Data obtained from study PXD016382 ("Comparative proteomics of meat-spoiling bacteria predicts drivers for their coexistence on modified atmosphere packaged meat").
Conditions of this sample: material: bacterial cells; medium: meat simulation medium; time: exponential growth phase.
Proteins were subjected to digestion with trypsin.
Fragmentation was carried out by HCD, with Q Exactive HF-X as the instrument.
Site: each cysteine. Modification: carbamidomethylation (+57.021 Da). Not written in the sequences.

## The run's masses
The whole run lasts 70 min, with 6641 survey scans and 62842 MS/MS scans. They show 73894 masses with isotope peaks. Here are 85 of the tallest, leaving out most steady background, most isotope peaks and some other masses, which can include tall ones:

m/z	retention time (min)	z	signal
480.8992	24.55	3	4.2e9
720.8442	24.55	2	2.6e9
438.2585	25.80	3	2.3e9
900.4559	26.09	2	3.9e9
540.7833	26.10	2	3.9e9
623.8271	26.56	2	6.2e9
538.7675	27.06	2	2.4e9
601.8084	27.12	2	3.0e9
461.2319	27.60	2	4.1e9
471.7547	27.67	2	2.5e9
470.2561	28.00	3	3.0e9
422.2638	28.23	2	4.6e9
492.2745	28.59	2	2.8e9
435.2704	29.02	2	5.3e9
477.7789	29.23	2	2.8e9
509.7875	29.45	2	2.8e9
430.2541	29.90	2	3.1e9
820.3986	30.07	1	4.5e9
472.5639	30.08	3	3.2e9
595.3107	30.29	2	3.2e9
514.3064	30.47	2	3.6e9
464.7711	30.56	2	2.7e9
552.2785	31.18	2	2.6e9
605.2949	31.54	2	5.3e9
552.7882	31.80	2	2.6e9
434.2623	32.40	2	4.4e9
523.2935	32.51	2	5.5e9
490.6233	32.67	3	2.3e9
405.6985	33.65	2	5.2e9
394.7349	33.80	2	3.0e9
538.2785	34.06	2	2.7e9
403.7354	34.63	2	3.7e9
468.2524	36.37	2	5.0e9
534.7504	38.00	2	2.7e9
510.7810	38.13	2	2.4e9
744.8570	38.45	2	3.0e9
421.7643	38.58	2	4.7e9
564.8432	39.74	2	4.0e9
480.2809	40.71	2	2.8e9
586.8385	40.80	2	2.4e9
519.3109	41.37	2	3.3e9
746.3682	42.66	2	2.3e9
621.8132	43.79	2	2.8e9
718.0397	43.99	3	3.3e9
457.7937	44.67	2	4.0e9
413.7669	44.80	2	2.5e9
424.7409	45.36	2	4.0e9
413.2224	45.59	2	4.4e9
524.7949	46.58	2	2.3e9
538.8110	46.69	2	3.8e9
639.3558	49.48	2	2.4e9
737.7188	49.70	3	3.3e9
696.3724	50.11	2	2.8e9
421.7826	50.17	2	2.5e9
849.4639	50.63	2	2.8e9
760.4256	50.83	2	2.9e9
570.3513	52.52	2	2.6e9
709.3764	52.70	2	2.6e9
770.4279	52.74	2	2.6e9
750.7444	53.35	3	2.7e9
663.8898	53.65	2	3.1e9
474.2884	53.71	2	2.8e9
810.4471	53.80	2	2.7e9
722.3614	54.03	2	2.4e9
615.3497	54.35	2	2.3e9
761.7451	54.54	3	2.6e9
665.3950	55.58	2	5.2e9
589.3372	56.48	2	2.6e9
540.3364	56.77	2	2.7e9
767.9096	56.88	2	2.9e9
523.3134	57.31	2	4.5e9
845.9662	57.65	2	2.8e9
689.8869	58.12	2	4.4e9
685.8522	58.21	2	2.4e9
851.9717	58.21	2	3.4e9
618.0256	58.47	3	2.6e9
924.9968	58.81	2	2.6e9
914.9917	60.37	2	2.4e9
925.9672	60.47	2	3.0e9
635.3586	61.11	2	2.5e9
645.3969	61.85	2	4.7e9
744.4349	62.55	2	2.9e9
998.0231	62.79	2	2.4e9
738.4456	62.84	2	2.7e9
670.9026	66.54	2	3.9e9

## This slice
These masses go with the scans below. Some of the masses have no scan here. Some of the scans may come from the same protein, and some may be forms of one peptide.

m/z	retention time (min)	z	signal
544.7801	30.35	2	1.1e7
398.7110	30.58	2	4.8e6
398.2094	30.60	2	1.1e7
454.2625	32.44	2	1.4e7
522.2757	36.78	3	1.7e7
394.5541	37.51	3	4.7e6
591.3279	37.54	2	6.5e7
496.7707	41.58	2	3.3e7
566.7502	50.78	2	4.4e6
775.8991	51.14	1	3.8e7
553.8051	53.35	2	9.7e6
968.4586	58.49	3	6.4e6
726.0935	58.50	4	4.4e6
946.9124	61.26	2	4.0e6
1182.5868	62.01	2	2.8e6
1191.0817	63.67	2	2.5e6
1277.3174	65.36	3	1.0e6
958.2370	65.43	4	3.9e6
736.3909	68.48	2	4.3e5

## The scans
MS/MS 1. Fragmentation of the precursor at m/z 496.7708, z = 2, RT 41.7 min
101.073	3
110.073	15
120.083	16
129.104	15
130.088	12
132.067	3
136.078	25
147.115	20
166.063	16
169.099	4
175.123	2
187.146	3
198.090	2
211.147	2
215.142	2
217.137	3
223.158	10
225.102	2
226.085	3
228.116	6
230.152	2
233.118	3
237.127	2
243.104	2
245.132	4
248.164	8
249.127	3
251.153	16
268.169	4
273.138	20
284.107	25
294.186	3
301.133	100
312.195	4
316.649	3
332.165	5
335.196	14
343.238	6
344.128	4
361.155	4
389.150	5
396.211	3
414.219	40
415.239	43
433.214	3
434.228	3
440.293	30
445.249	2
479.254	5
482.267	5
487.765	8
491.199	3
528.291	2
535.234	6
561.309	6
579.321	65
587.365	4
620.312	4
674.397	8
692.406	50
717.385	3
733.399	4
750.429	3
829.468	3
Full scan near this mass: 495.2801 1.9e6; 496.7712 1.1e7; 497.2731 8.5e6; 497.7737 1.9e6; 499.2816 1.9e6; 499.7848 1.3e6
Interpreted peaks: 147.115 = y1, 248.164 = y2, 335.196 = y3, 482.267 = y4, 579.321 = y5, 692.406 = y6, 829.468 = y7, 415.239 = y7^2+, 301.133 = b2, 414.219 = b3, 129.104 = y1-18, 130.088 = y1-17, 230.152 = y2-18, 561.309 = y5-18, 674.397 = y6-18, 396.211 = b3-18, 273.138 = a2, 487.765 = parent-18^2+, 211.147 = int(LP), 217.137 = int(PF-28), 223.158 = int(HL-28), 245.132 = int(PF), 251.153 = int(HL), 332.165 = int(PFS), 433.214 = int(PFST), 445.249 = int(LPFS), 110.073 = imm H, 120.083 = imm F, 136.078 = imm Y
Peptide candidates: {"YHLPFSTK": "99%"}
Protein: Gfo/Idh/MocA family oxidoreductase (RAK27_04120, A0AAW9JN43)
Another precursor seems to contribute: QNYFPPVK [z=2] - 343.238 = y3, 440.293 = y4, 587.365 = y5, 750.429 = y6

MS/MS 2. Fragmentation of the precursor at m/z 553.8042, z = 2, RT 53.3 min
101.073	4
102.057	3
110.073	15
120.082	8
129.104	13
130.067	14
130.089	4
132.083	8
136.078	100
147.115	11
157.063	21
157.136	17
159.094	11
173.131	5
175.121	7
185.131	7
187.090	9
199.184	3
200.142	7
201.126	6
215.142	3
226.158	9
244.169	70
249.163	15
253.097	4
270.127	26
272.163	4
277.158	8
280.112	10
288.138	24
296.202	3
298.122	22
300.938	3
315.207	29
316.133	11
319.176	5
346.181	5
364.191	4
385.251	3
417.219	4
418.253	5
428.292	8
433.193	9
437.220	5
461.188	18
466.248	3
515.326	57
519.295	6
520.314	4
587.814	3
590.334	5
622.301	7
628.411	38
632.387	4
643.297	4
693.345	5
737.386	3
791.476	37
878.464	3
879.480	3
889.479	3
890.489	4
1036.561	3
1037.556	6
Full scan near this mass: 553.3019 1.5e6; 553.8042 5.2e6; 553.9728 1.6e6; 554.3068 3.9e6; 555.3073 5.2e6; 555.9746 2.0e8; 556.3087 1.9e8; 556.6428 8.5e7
Interpreted peaks: 147.115 = y1, 244.169 = y2, 315.207 = y3, 428.292 = y4, 515.326 = y5, 628.411 = y6, 791.476 = y7, 316.133 = b2, 129.104 = y1-18, 130.089 = y1-17, 226.158 = y2-18, 249.163 = y5-18^2+, 298.122 = b2-18, 461.188 = b3-18, 102.057 = a1, 288.138 = a2, 157.136 = int(IA-28), 173.131 = int(LS-28), 185.131 = int(IA), 201.126 = int(LS), 272.163 = int(SIA), 277.158 = int(YL), 346.181 = int(YLS-18), 364.191 = int(YLS), 385.251 = int(LSIA), 136.078 = imm Y, 159.094 = imm W
Peptide candidates: {"EWYLSIAPK": "99%"}
Protein: Nucleotidyltransferase domain-containing protein (RAK27_13070, A0AAW9JY81)

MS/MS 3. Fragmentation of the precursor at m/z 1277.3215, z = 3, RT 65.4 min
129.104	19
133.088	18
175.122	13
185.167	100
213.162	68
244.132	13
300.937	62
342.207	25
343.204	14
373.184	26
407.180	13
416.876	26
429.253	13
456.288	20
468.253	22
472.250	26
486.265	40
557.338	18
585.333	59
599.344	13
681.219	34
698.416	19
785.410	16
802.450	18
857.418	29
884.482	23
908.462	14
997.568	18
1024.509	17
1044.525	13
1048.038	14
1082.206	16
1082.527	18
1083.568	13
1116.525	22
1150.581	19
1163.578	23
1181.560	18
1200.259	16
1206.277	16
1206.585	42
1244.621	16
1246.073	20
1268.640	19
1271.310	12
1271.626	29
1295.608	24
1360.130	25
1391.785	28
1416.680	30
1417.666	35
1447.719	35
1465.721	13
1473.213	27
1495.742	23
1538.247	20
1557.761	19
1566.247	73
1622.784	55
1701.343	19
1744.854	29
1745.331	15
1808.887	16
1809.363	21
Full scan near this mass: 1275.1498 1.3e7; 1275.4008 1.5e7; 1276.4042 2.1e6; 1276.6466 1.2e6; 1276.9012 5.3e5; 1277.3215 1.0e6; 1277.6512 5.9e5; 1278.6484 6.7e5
Interpreted peaks: 1024.509 = y9, 908.462 = y15^2+, 1181.560 = y19^2+, 1246.073 = y20^2+, 1295.608 = y21^2+, 1360.130 = y22^2+, 1416.680 = y23^2+, 1473.213 = y24^2+, 1566.247 = y26^2+, 1622.784 = y27^2+, 1808.887 = y31^2+, 213.162 = b2, 342.207 = b3, 486.265 = b5, 585.333 = b6, 698.416 = b7, 884.482 = b9, 997.568 = b10, 129.104 = y1-18, 1557.761 = y26-17^2+, 468.253 = b5-18, 185.167 = a2, 557.338 = a6, 1271.310 = parent-17^3+, 244.132 = int(SGV)
Peptide candidates: {"VIESGVLGEILEVEMHYDYFRPEVPESVTNYSK isolated at M+1": "90%"}
Protein: Gfo/Idh/MocA family oxidoreductase (RAK27_04120, A0AAW9JN43)

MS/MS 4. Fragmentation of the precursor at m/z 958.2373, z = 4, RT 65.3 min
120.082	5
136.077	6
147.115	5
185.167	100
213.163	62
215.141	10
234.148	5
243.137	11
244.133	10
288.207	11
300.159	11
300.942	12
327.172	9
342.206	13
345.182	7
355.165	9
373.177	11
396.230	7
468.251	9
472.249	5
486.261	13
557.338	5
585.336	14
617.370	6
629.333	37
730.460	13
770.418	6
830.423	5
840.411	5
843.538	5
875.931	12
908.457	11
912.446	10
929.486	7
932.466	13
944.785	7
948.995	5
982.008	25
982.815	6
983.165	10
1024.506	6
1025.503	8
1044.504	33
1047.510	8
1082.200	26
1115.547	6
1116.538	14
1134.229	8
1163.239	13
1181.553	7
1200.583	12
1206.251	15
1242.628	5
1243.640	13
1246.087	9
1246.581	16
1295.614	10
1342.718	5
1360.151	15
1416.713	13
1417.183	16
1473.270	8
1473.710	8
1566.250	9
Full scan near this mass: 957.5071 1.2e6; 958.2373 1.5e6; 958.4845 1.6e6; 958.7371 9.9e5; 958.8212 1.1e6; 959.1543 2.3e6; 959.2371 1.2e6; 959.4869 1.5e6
Interpreted peaks: 147.115 = y1, 234.148 = y2, 1024.506 = y9, 908.457 = y15^2+, 1047.510 = y17^2+, 1181.553 = y19^2+, 1246.087 = y20^2+, 1295.614 = y21^2+, 1360.151 = y22^2+, 944.785 = y23^3+, 1025.503 = y25^3+, 1566.250 = y26^2+, 1044.504 = y26^3+, 1082.200 = y27^3+, 1134.229 = y29^3+, 1163.239 = y30^3+, 1206.251 = y31^3+, 213.163 = b2, 342.206 = b3, 486.261 = b5, 585.336 = b6, 468.251 = b5-18, 185.167 = a2, 557.338 = a6, 215.141 = int(IE-28), 243.137 = int(IE), 244.133 = int(SGV), 300.159 = int(LGE), 373.177 = int(ESGV), 120.082 = imm F, 136.077 = imm Y, 1246.581 = y20^2+ isotope
Peptide candidates: {"VIESGVLGEILEVEMHYDYFRPEVPESVTNYSK isolated at M+1": "99%"}
Protein: Gfo/Idh/MocA family oxidoreductase (RAK27_04120, A0AAW9JN43)

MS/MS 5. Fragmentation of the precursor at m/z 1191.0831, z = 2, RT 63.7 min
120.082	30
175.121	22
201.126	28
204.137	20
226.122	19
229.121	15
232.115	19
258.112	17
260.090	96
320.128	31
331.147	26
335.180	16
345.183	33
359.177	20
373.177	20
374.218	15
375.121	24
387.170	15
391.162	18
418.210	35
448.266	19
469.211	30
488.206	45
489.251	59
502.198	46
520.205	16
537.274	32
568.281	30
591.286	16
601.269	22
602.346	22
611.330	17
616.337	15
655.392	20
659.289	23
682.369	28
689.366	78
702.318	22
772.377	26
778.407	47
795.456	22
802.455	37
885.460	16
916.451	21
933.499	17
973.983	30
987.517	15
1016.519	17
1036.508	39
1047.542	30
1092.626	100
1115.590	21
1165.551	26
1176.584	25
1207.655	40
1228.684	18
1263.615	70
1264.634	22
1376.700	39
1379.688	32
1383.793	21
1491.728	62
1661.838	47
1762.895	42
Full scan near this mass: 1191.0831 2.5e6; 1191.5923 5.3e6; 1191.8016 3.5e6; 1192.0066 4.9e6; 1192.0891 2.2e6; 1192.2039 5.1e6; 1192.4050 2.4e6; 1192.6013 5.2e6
Interpreted peaks: 175.121 = y1, 418.210 = y3, 489.251 = y4, 689.366 = y6, 802.455 = y7, 933.499 = y8, 1047.542 = y9, 1176.584 = y10, 1263.615 = y11, 1376.700 = y12, 1491.728 = y13, 1661.838 = y15, 1762.895 = y16, 258.112 = b3, 520.205 = b5, 387.170 = b4-18, 502.198 = b5-18, 601.269 = b6-18, 702.318 = b7-18, 320.128 = int(GFD), 359.177 = int(NML), 373.177 = int(DVTG), 120.082 = imm F
Peptide candidates: {"EAGFDVTGLDLSENMLSLANER": "99%"}
Protein: Class I SAM-dependent methyltransferase (RAK27_15845, A0AAW9K7D4)

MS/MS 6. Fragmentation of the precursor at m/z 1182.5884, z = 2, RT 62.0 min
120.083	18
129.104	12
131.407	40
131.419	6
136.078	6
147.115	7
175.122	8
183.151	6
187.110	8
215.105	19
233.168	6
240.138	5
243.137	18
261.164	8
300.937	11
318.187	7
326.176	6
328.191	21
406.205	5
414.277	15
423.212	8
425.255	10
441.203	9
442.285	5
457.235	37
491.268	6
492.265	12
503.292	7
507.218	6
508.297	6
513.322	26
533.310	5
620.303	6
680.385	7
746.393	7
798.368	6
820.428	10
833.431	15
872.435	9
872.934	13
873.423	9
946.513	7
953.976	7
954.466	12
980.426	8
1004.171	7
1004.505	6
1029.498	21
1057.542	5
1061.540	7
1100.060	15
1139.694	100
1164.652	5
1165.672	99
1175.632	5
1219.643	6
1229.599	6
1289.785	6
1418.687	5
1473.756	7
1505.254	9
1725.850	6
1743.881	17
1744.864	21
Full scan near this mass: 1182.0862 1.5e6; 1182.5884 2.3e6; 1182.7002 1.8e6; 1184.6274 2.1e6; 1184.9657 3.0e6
Interpreted peaks: 147.115 = y1, 503.292 = y4, 746.393 = y6, 833.431 = y7, 946.513 = y8, 1061.540 = y9, 1418.687 = y12, 1743.881 = y15, 872.435 = y15^2+, 953.976 = y16^2+, 215.105 = b2, 328.191 = b3, 457.235 = b4, 620.303 = b5, 129.104 = y1-18, 1725.850 = y15-18, 187.110 = a2, 326.176 = int(PID), 406.205 = int(IEY), 441.203 = int(PIDD), 136.078 = imm Y, 872.934 = y15^2+ isotope
Peptide candidates: {"DVIEYPIDDELDISGWDLQK isolated at M+1": "99%"}
Protein: Nucleotidyltransferase domain-containing protein (RAK27_13070, A0AAW9JY81)

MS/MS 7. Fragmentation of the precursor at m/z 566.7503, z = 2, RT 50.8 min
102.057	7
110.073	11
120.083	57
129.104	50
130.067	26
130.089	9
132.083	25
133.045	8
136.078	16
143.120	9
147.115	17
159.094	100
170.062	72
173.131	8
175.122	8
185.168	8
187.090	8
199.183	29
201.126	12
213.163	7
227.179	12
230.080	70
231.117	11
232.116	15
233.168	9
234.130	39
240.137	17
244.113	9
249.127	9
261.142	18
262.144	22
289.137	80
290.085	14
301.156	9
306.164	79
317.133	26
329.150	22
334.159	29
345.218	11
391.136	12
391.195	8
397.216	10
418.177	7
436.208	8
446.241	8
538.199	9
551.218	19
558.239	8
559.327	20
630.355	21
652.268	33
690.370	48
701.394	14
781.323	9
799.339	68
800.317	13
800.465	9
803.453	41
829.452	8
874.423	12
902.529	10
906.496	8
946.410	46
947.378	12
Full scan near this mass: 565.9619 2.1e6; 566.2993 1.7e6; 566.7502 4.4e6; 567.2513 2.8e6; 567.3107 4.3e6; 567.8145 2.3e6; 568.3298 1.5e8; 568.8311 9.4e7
Interpreted peaks: 262.144 = y2, 551.218 = y4, 652.268 = y5, 799.339 = y6, 946.410 = y7, 334.159 = b2, 781.323 = y6-18, 306.164 = a2, 558.239 = parent-17^2+, 391.136 = int(TCE), 102.057 = imm E, 120.083 = imm F, 133.045 = imm C(cam), 159.094 = imm W
Peptide candidates: {"WFFTCEKD": "99%"}
Protein: Class I SAM-dependent methyltransferase (RAK27_15845, A0AAW9K7D4)

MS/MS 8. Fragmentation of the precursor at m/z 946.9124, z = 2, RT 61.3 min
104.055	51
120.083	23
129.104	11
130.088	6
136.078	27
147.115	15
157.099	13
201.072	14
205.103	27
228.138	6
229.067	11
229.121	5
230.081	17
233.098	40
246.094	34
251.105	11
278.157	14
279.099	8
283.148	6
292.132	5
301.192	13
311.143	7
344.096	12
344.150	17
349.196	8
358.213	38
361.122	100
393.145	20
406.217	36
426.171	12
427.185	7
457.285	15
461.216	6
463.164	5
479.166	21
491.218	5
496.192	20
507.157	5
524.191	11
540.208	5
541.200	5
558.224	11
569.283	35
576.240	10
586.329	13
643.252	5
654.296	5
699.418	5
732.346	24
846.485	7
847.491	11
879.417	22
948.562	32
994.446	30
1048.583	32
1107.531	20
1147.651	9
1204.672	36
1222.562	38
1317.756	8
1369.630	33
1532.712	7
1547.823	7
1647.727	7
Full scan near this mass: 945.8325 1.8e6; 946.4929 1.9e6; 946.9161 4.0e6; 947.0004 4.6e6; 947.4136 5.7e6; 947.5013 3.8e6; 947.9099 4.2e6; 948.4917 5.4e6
Interpreted peaks: 147.115 = y1, 278.157 = y2, 349.196 = y3, 406.217 = y4, 569.283 = y5, 732.346 = y6, 879.417 = y7, 994.446 = y8, 1107.531 = y9, 1222.562 = y10, 1369.630 = y11, 1647.727 = y13, 246.094 = b2, 361.122 = b3, 524.191 = b4, 129.104 = y1-18, 130.088 = y1-17, 229.067 = b2-17, 344.096 = b3-17, 507.157 = b4-17, 496.192 = a4, 229.121 = int(DL), 230.081 = int(ND), 251.105 = int(DY-28), 279.099 = int(DY), 283.148 = int(YF-28), 292.132 = int(YGA), 311.143 = int(YF), 344.150 = int(DLD), 393.145 = int(NDY), 426.171 = int(DYF), 491.218 = int(FDLD), 541.200 = int(DYFD), 104.055 = imm M, 120.083 = imm F, 136.078 = imm Y
Peptide candidates: {"MNDYFDLDFYYGAMK": "99%"}
Protein: Gfo/Idh/MocA family oxidoreductase (RAK27_04120, A0AAW9JN43)
Another precursor seems to contribute: TMIDDLGVTTFIEVGPGK [z=2] - 233.098 = b2, 301.192 = y3, 358.213 = y4, 457.285 = y5, 461.216 = b4, 576.240 = b5, 586.329 = y6, 846.485 = y8, 1048.583 = y10, 1147.651 = y11, 1204.672 = y12, 1317.756 = y13, 1547.823 = y15

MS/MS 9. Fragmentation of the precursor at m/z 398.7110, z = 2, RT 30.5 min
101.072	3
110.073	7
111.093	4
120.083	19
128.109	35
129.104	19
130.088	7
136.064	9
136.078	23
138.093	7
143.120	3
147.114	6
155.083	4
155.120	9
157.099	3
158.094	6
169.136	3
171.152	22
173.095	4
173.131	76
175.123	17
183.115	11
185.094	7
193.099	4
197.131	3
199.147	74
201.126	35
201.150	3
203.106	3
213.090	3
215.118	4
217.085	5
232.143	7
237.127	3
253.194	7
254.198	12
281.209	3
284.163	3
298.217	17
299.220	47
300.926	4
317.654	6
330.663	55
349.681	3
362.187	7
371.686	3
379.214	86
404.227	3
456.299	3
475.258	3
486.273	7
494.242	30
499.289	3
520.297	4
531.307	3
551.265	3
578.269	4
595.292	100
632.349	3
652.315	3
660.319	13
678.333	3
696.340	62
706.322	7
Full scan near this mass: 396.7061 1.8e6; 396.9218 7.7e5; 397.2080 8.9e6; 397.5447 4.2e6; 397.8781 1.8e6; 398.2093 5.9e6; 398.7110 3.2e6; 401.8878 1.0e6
Interpreted peaks: 175.123 = y1, 232.143 = y2, 379.214 = y3, 494.242 = y4, 595.292 = y5, 696.340 = y6, 201.126 = b2, 158.094 = y1-17, 215.118 = y2-17, 362.187 = y3-17, 578.269 = y5-17, 678.333 = y6-18, 183.115 = b2-18, 284.163 = b3-18, 173.131 = a2, 185.094 = int(TT-18), 203.106 = int(TT), 217.085 = int(TD), 120.083 = imm F
Peptide candidates: {"VTTDFGR isolated at M+1": "99%"}
Protein: Class I SAM-dependent methyltransferase (RAK27_15845, A0AAW9K7D4)

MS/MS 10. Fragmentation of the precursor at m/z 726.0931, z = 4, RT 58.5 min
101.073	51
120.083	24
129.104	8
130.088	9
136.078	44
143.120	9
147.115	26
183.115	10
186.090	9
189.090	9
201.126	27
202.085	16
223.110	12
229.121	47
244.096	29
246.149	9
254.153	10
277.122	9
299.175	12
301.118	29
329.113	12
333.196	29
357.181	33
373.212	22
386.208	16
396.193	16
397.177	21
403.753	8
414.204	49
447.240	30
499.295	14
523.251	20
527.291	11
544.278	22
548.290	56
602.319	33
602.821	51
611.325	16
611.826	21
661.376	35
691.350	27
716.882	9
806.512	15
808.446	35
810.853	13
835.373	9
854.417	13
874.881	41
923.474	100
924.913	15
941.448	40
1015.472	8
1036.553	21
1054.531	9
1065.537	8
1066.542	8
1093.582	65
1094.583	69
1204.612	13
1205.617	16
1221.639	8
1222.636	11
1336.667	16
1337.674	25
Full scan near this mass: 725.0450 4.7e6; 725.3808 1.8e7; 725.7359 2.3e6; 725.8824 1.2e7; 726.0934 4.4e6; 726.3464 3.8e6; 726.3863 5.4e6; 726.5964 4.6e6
Interpreted peaks: 147.115 = y1, 373.212 = y3, 544.278 = y5, 691.350 = y6, 854.417 = y7, 941.448 = y8, 1054.531 = y9, 810.853 = b14^2+, 874.881 = b15^2+, 129.104 = y1-18, 130.088 = y1-17, 1015.472 = b18-18^2+, 189.090 = a2, 101.073 = imm Q, 120.083 = imm F, 136.078 = imm Y
Peptide candidates: {"DTSYLYGHGCHTIDQVLSYFGNPEK": "90%"}
Protein: Gfo/Idh/MocA family oxidoreductase (RAK27_04120, A0AAW9JN43)
Another precursor seems to contribute: IDQGIDFLTNWK [z=2] - 229.121 = b2, 333.196 = y2, 357.181 = b3, 414.204 = b4, 447.240 = y3, 527.291 = b5, 548.290 = y4, 661.376 = y5, 808.446 = y6, 923.474 = y7, 1036.553 = y8, 1093.582 = y9, 1221.639 = y10, 1336.667 = y11

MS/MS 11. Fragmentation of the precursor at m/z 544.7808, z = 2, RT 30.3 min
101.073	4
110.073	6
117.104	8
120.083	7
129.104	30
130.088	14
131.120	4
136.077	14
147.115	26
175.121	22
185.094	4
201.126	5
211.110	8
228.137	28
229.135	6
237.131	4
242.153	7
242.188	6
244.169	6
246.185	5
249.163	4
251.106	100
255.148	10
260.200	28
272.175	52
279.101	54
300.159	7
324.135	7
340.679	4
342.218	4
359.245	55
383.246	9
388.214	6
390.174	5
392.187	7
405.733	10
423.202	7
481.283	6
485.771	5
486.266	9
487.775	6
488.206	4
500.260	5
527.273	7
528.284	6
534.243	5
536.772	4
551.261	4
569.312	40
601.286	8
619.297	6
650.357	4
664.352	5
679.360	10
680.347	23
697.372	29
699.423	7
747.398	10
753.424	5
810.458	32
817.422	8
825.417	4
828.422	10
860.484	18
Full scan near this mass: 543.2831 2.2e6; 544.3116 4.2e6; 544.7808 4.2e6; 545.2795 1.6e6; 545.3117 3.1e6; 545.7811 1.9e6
Interpreted peaks: 147.115 = y1, 246.185 = y2, 383.246 = y3, 569.312 = y5, 697.372 = y6, 810.458 = y7, 405.733 = y7^2+, 279.101 = b2, 392.187 = b3, 129.104 = y1-18, 130.088 = y1-17, 679.360 = y6-18, 680.347 = y6-17, 340.679 = y6-17^2+, 251.106 = a2, 242.153 = int(LQ), 324.135 = int(GEH), 423.202 = int(GEHV), 101.073 = imm Q, 110.073 = imm H, 136.077 = imm Y
Peptide candidates: {"DYLQGEHVK": "99%"}
Protein: Nucleotidyltransferase domain-containing protein (RAK27_13070, A0AAW9JY81)

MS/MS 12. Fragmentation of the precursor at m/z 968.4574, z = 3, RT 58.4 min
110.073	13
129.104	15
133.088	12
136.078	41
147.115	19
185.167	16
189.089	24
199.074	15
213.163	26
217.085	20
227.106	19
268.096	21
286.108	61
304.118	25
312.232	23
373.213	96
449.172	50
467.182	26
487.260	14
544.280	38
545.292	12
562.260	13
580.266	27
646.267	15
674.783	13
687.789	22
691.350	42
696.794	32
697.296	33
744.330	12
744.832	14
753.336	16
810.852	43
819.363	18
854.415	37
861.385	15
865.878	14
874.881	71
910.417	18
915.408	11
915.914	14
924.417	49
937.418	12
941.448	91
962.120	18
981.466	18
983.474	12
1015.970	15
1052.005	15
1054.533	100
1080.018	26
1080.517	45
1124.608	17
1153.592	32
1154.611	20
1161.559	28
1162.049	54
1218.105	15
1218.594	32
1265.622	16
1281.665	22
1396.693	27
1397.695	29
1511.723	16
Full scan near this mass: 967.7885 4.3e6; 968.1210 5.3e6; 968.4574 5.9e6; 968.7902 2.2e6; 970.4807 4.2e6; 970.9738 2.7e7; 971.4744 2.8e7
Interpreted peaks: 147.115 = y1, 373.213 = y3, 487.260 = y4, 544.280 = y5, 691.350 = y6, 854.415 = y7, 941.448 = y8, 1054.533 = y9, 1281.665 = y11, 1396.693 = y12, 1080.018 = y19^2+, 1161.559 = y20^2+, 217.085 = b2, 304.118 = b3, 467.182 = b4, 580.266 = b5, 937.418 = b8, 646.267 = b11^2+, 696.794 = b12^2+, 753.336 = b13^2+, 810.852 = b14^2+, 874.881 = b15^2+, 924.417 = b16^2+, 129.104 = y1-18, 199.074 = b2-18, 286.108 = b3-18, 449.172 = b4-18, 562.260 = b5-18, 687.789 = b12-18^2+, 744.330 = b13-18^2+, 865.878 = b15-18^2+, 915.408 = b16-18^2+, 1015.970 = b18-17^2+, 189.089 = a2, 962.120 = parent-17^3+, 185.167 = int(VL-28), 213.163 = int(VL), 227.106 = int(PE), 110.073 = imm H, 136.078 = imm Y, 697.296 = b12^2+ isotope, 744.832 = b13-18^2+ isotope, 915.914 = b16-18^2+ isotope, 1080.517 = y19^2+ isotope, 1397.695 = y12 isotope
Peptide candidates: {"DTSYLYGHGCHTIDQVLSYFGNPEK isolated at M+2": "99%"}
Protein: Gfo/Idh/MocA family oxidoreductase (RAK27_04120, A0AAW9JN43)

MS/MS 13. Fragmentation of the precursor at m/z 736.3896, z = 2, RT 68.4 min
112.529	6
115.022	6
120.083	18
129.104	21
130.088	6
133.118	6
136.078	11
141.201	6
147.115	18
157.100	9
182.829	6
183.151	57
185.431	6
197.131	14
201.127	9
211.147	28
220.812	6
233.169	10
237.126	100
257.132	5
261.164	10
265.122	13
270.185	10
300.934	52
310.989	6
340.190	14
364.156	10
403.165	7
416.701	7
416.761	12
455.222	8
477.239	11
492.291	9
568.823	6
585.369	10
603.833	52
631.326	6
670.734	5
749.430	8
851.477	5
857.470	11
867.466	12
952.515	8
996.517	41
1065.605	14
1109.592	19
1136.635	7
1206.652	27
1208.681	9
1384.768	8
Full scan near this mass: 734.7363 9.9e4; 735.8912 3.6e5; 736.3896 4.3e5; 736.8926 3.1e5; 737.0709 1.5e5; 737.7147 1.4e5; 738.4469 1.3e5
Interpreted peaks: 147.115 = y1, 492.291 = y4, 867.466 = y7, 996.517 = y8, 1109.592 = y9, 1206.652 = y10, 603.833 = y10^2+, 265.122 = b2, 129.104 = y1-18, 130.088 = y1-17, 237.126 = a2, 183.151 = int(PI-28), 211.147 = int(PI), 233.169 = int(FL-28), 261.164 = int(FL), 340.190 = int(PIE), 477.239 = int(DFLT), 120.083 = imm F, 136.078 = imm Y
Peptide candidates: {"TYPIEDFLTMLK isolated at M+1": "99%"}
Protein: Class I SAM-dependent methyltransferase (RAK27_15845, A0AAW9K7D4)

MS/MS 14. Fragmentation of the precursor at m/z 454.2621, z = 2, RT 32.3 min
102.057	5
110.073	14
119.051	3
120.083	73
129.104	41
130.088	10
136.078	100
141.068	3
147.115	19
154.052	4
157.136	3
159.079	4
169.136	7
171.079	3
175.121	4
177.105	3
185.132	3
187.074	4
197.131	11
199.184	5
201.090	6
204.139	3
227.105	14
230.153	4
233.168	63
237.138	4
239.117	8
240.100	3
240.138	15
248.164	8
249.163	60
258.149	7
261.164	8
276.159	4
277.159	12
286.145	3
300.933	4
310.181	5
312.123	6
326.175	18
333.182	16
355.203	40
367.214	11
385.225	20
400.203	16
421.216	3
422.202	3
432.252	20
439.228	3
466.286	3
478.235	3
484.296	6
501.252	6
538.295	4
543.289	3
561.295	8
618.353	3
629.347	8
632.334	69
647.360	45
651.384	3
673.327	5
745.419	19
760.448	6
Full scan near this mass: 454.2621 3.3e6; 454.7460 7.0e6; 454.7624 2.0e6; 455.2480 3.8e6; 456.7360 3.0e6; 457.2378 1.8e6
Interpreted peaks: 147.115 = y1, 248.164 = y2, 385.225 = y3, 484.296 = y4, 647.360 = y5, 760.448 = y6, 261.164 = b2, 129.104 = y1-18, 130.088 = y1-17, 230.153 = y2-18, 367.214 = y3-18, 466.286 = y4-18, 629.347 = y5-18, 233.168 = a2, 237.138 = int(VH), 239.117 = int(HT), 400.203 = int(YVH), 501.252 = int(YVHT), 110.073 = imm H, 120.083 = imm F, 136.078 = imm Y
Peptide candidates: {"FIYVHTK": "99%"}
Protein: Nucleotidyltransferase domain-containing protein (RAK27_13070, A0AAW9JY81)
Another precursor seems to contribute: YLAEVGEK [z=2] - 276.159 = y2, 277.159 = b2, 333.182 = y3, 432.252 = y4, 561.295 = y5, 632.334 = y6, 745.419 = y7

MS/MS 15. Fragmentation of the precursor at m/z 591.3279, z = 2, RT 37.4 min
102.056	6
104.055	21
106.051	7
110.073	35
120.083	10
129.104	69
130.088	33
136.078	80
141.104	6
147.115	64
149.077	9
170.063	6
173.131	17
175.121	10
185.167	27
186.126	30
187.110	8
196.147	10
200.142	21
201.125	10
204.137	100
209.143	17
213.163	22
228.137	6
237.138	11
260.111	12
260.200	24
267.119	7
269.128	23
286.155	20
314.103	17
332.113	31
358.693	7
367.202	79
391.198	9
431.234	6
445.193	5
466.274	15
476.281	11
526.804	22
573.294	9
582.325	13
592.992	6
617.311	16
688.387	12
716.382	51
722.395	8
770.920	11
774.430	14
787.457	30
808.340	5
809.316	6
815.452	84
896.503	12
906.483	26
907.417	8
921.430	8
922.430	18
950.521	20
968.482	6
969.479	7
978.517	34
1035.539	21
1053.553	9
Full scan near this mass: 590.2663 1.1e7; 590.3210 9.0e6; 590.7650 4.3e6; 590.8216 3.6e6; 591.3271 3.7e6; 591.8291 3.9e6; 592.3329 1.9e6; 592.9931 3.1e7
Interpreted peaks: 147.115 = y1, 204.137 = y2, 367.202 = y3, 466.274 = y4, 896.503 = y8, 526.804 = y9^2+, 286.155 = b2, 617.311 = b5, 716.382 = b6, 358.693 = b6^2+, 815.452 = b7, 978.517 = b8, 1035.539 = b9, 129.104 = y1-18, 130.088 = y1-17, 186.126 = y2-18, 187.110 = y2-17, 269.128 = b2-17, 102.056 = a1, 688.387 = a6, 787.457 = a7, 950.521 = a8, 582.325 = parent-18^2+, 431.234 = int(PSFV), 120.083 = imm F, 136.078 = imm Y
Peptide candidates: {"ERPSFVVYGK": "99%"}
Protein: Gfo/Idh/MocA family oxidoreductase (RAK27_04120, A0AAW9JN43)

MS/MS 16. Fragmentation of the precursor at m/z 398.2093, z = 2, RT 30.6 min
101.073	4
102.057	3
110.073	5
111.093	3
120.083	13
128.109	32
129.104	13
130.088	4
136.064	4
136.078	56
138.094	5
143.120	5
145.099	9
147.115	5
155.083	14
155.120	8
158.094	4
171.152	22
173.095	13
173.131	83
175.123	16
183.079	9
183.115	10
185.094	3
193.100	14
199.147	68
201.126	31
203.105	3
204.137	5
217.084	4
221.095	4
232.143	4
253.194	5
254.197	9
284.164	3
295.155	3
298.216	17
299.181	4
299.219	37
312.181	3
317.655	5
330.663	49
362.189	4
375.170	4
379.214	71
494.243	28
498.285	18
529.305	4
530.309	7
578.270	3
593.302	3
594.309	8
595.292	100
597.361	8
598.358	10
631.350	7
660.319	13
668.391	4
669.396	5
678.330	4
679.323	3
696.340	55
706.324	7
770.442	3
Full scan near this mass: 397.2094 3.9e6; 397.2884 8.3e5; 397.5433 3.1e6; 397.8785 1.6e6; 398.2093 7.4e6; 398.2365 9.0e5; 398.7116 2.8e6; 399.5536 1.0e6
Interpreted peaks: 175.123 = y1, 232.143 = y2, 379.214 = y3, 494.243 = y4, 595.292 = y5, 696.340 = y6, 201.126 = b2, 158.094 = y1-17, 362.189 = y3-17, 578.270 = y5-17, 678.330 = y6-18, 183.115 = b2-18, 284.164 = b3-18, 173.131 = a2, 185.094 = int(TT-18), 203.105 = int(TT), 217.084 = int(TD), 120.083 = imm F
Peptide candidates: {"VTTDFGR": "99%"}
Protein: Class I SAM-dependent methyltransferase (RAK27_15845, A0AAW9K7D4)

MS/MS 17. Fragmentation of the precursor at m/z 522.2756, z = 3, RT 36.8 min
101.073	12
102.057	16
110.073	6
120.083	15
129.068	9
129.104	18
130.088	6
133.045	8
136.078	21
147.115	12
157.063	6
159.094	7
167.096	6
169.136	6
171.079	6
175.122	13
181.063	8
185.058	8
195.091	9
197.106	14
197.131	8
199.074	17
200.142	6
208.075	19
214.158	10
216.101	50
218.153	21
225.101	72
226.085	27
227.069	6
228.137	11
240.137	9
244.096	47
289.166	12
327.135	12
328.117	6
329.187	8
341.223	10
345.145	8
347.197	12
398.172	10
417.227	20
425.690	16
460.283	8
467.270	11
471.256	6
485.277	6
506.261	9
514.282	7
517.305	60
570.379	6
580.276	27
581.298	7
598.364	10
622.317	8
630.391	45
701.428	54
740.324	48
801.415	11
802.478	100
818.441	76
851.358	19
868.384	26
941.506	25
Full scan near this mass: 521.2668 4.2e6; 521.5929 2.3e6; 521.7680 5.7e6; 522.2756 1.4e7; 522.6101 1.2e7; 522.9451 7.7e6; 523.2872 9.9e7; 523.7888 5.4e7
Interpreted peaks: 175.122 = y1, 289.166 = y2, 417.227 = y3, 740.324 = y5, 868.384 = y6, 485.277 = b4, 598.364 = b5, 851.358 = y6-17, 240.137 = b2-18, 467.270 = b4-18, 102.057 = a1, 341.223 = int(NLL), 101.073 = imm Q, 133.045 = imm C(cam), 136.078 = imm Y
Peptide candidates: {"EKNLLVQCYQNR": "99%"}
Protein: Gfo/Idh/MocA family oxidoreductase (RAK27_04120, A0AAW9JN43)

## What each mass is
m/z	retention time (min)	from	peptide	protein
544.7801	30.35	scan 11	DYLQGEHVK	Nucleotidyltransferase domain-containing protein (A0AAW9JY81)
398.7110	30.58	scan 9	VTTDFGR isolated at M+1	Class I SAM-dependent methyltransferase (A0AAW9K7D4)
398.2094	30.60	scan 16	VTTDFGR	Class I SAM-dependent methyltransferase (A0AAW9K7D4)
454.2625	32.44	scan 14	FIYVHTK	Nucleotidyltransferase domain-containing protein (A0AAW9JY81)
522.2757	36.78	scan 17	EKNLLVQCYQNR	Gfo/Idh/MocA family oxidoreductase (A0AAW9JN43)
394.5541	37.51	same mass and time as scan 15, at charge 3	ERPSFVVYGK	Gfo/Idh/MocA family oxidoreductase (A0AAW9JN43)
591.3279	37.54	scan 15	ERPSFVVYGK	Gfo/Idh/MocA family oxidoreductase (A0AAW9JN43)
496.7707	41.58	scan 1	YHLPFSTK	Gfo/Idh/MocA family oxidoreductase (A0AAW9JN43)
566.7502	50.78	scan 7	WFFTCEKD	Class I SAM-dependent methyltransferase (A0AAW9K7D4)
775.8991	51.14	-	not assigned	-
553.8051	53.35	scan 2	EWYLSIAPK	Nucleotidyltransferase domain-containing protein (A0AAW9JY81)
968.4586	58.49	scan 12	DTSYLYGHGCHTIDQVLSYFGNPEK isolated at M+2	Gfo/Idh/MocA family oxidoreductase (A0AAW9JN43)
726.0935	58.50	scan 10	DTSYLYGHGCHTIDQVLSYFGNPEK	Gfo/Idh/MocA family oxidoreductase (A0AAW9JN43)
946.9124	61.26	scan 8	MNDYFDLDFYYGAMK	Gfo/Idh/MocA family oxidoreductase (A0AAW9JN43)
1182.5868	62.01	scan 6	DVIEYPIDDELDISGWDLQK isolated at M+1	Nucleotidyltransferase domain-containing protein (A0AAW9JY81)
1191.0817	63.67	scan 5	EAGFDVTGLDLSENMLSLANER	Class I SAM-dependent methyltransferase (A0AAW9K7D4)
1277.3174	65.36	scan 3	VIESGVLGEILEVEMHYDYFRPEVPESVTNYSK isolated at M+1	Gfo/Idh/MocA family oxidoreductase (A0AAW9JN43)
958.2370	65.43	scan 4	VIESGVLGEILEVEMHYDYFRPEVPESVTNYSK isolated at M+1	Gfo/Idh/MocA family oxidoreductase (A0AAW9JN43)
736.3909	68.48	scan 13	TYPIEDFLTMLK isolated at M+1	Class I SAM-dependent methyltransferase (A0AAW9K7D4)

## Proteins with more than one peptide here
- Scans 1, 3, 4, 8, 10, 12, 15 and 17: 6 peptides of Gfo/Idh/MocA family oxidoreductase (RAK27_04120, A0AAW9JN43). These scans cover residues 16-23, 111-122, 134-191, 205-219 and 231-240 of its 339 residues.
- Scans 2, 6, 11 and 14: 4 peptides of Nucleotidyltransferase domain-containing protein (RAK27_13070, A0AAW9JY81). These scans cover residues 48-63, 65-84 and 143-151 of its 257 residues.
- Scans 5, 7, 9, 13 and 16: 4 peptides of Class I SAM-dependent methyltransferase (RAK27_15845, A0AAW9K7D4). These scans cover residues 53-74, 202-213, 222-228 and 238-245 of its 245 residues.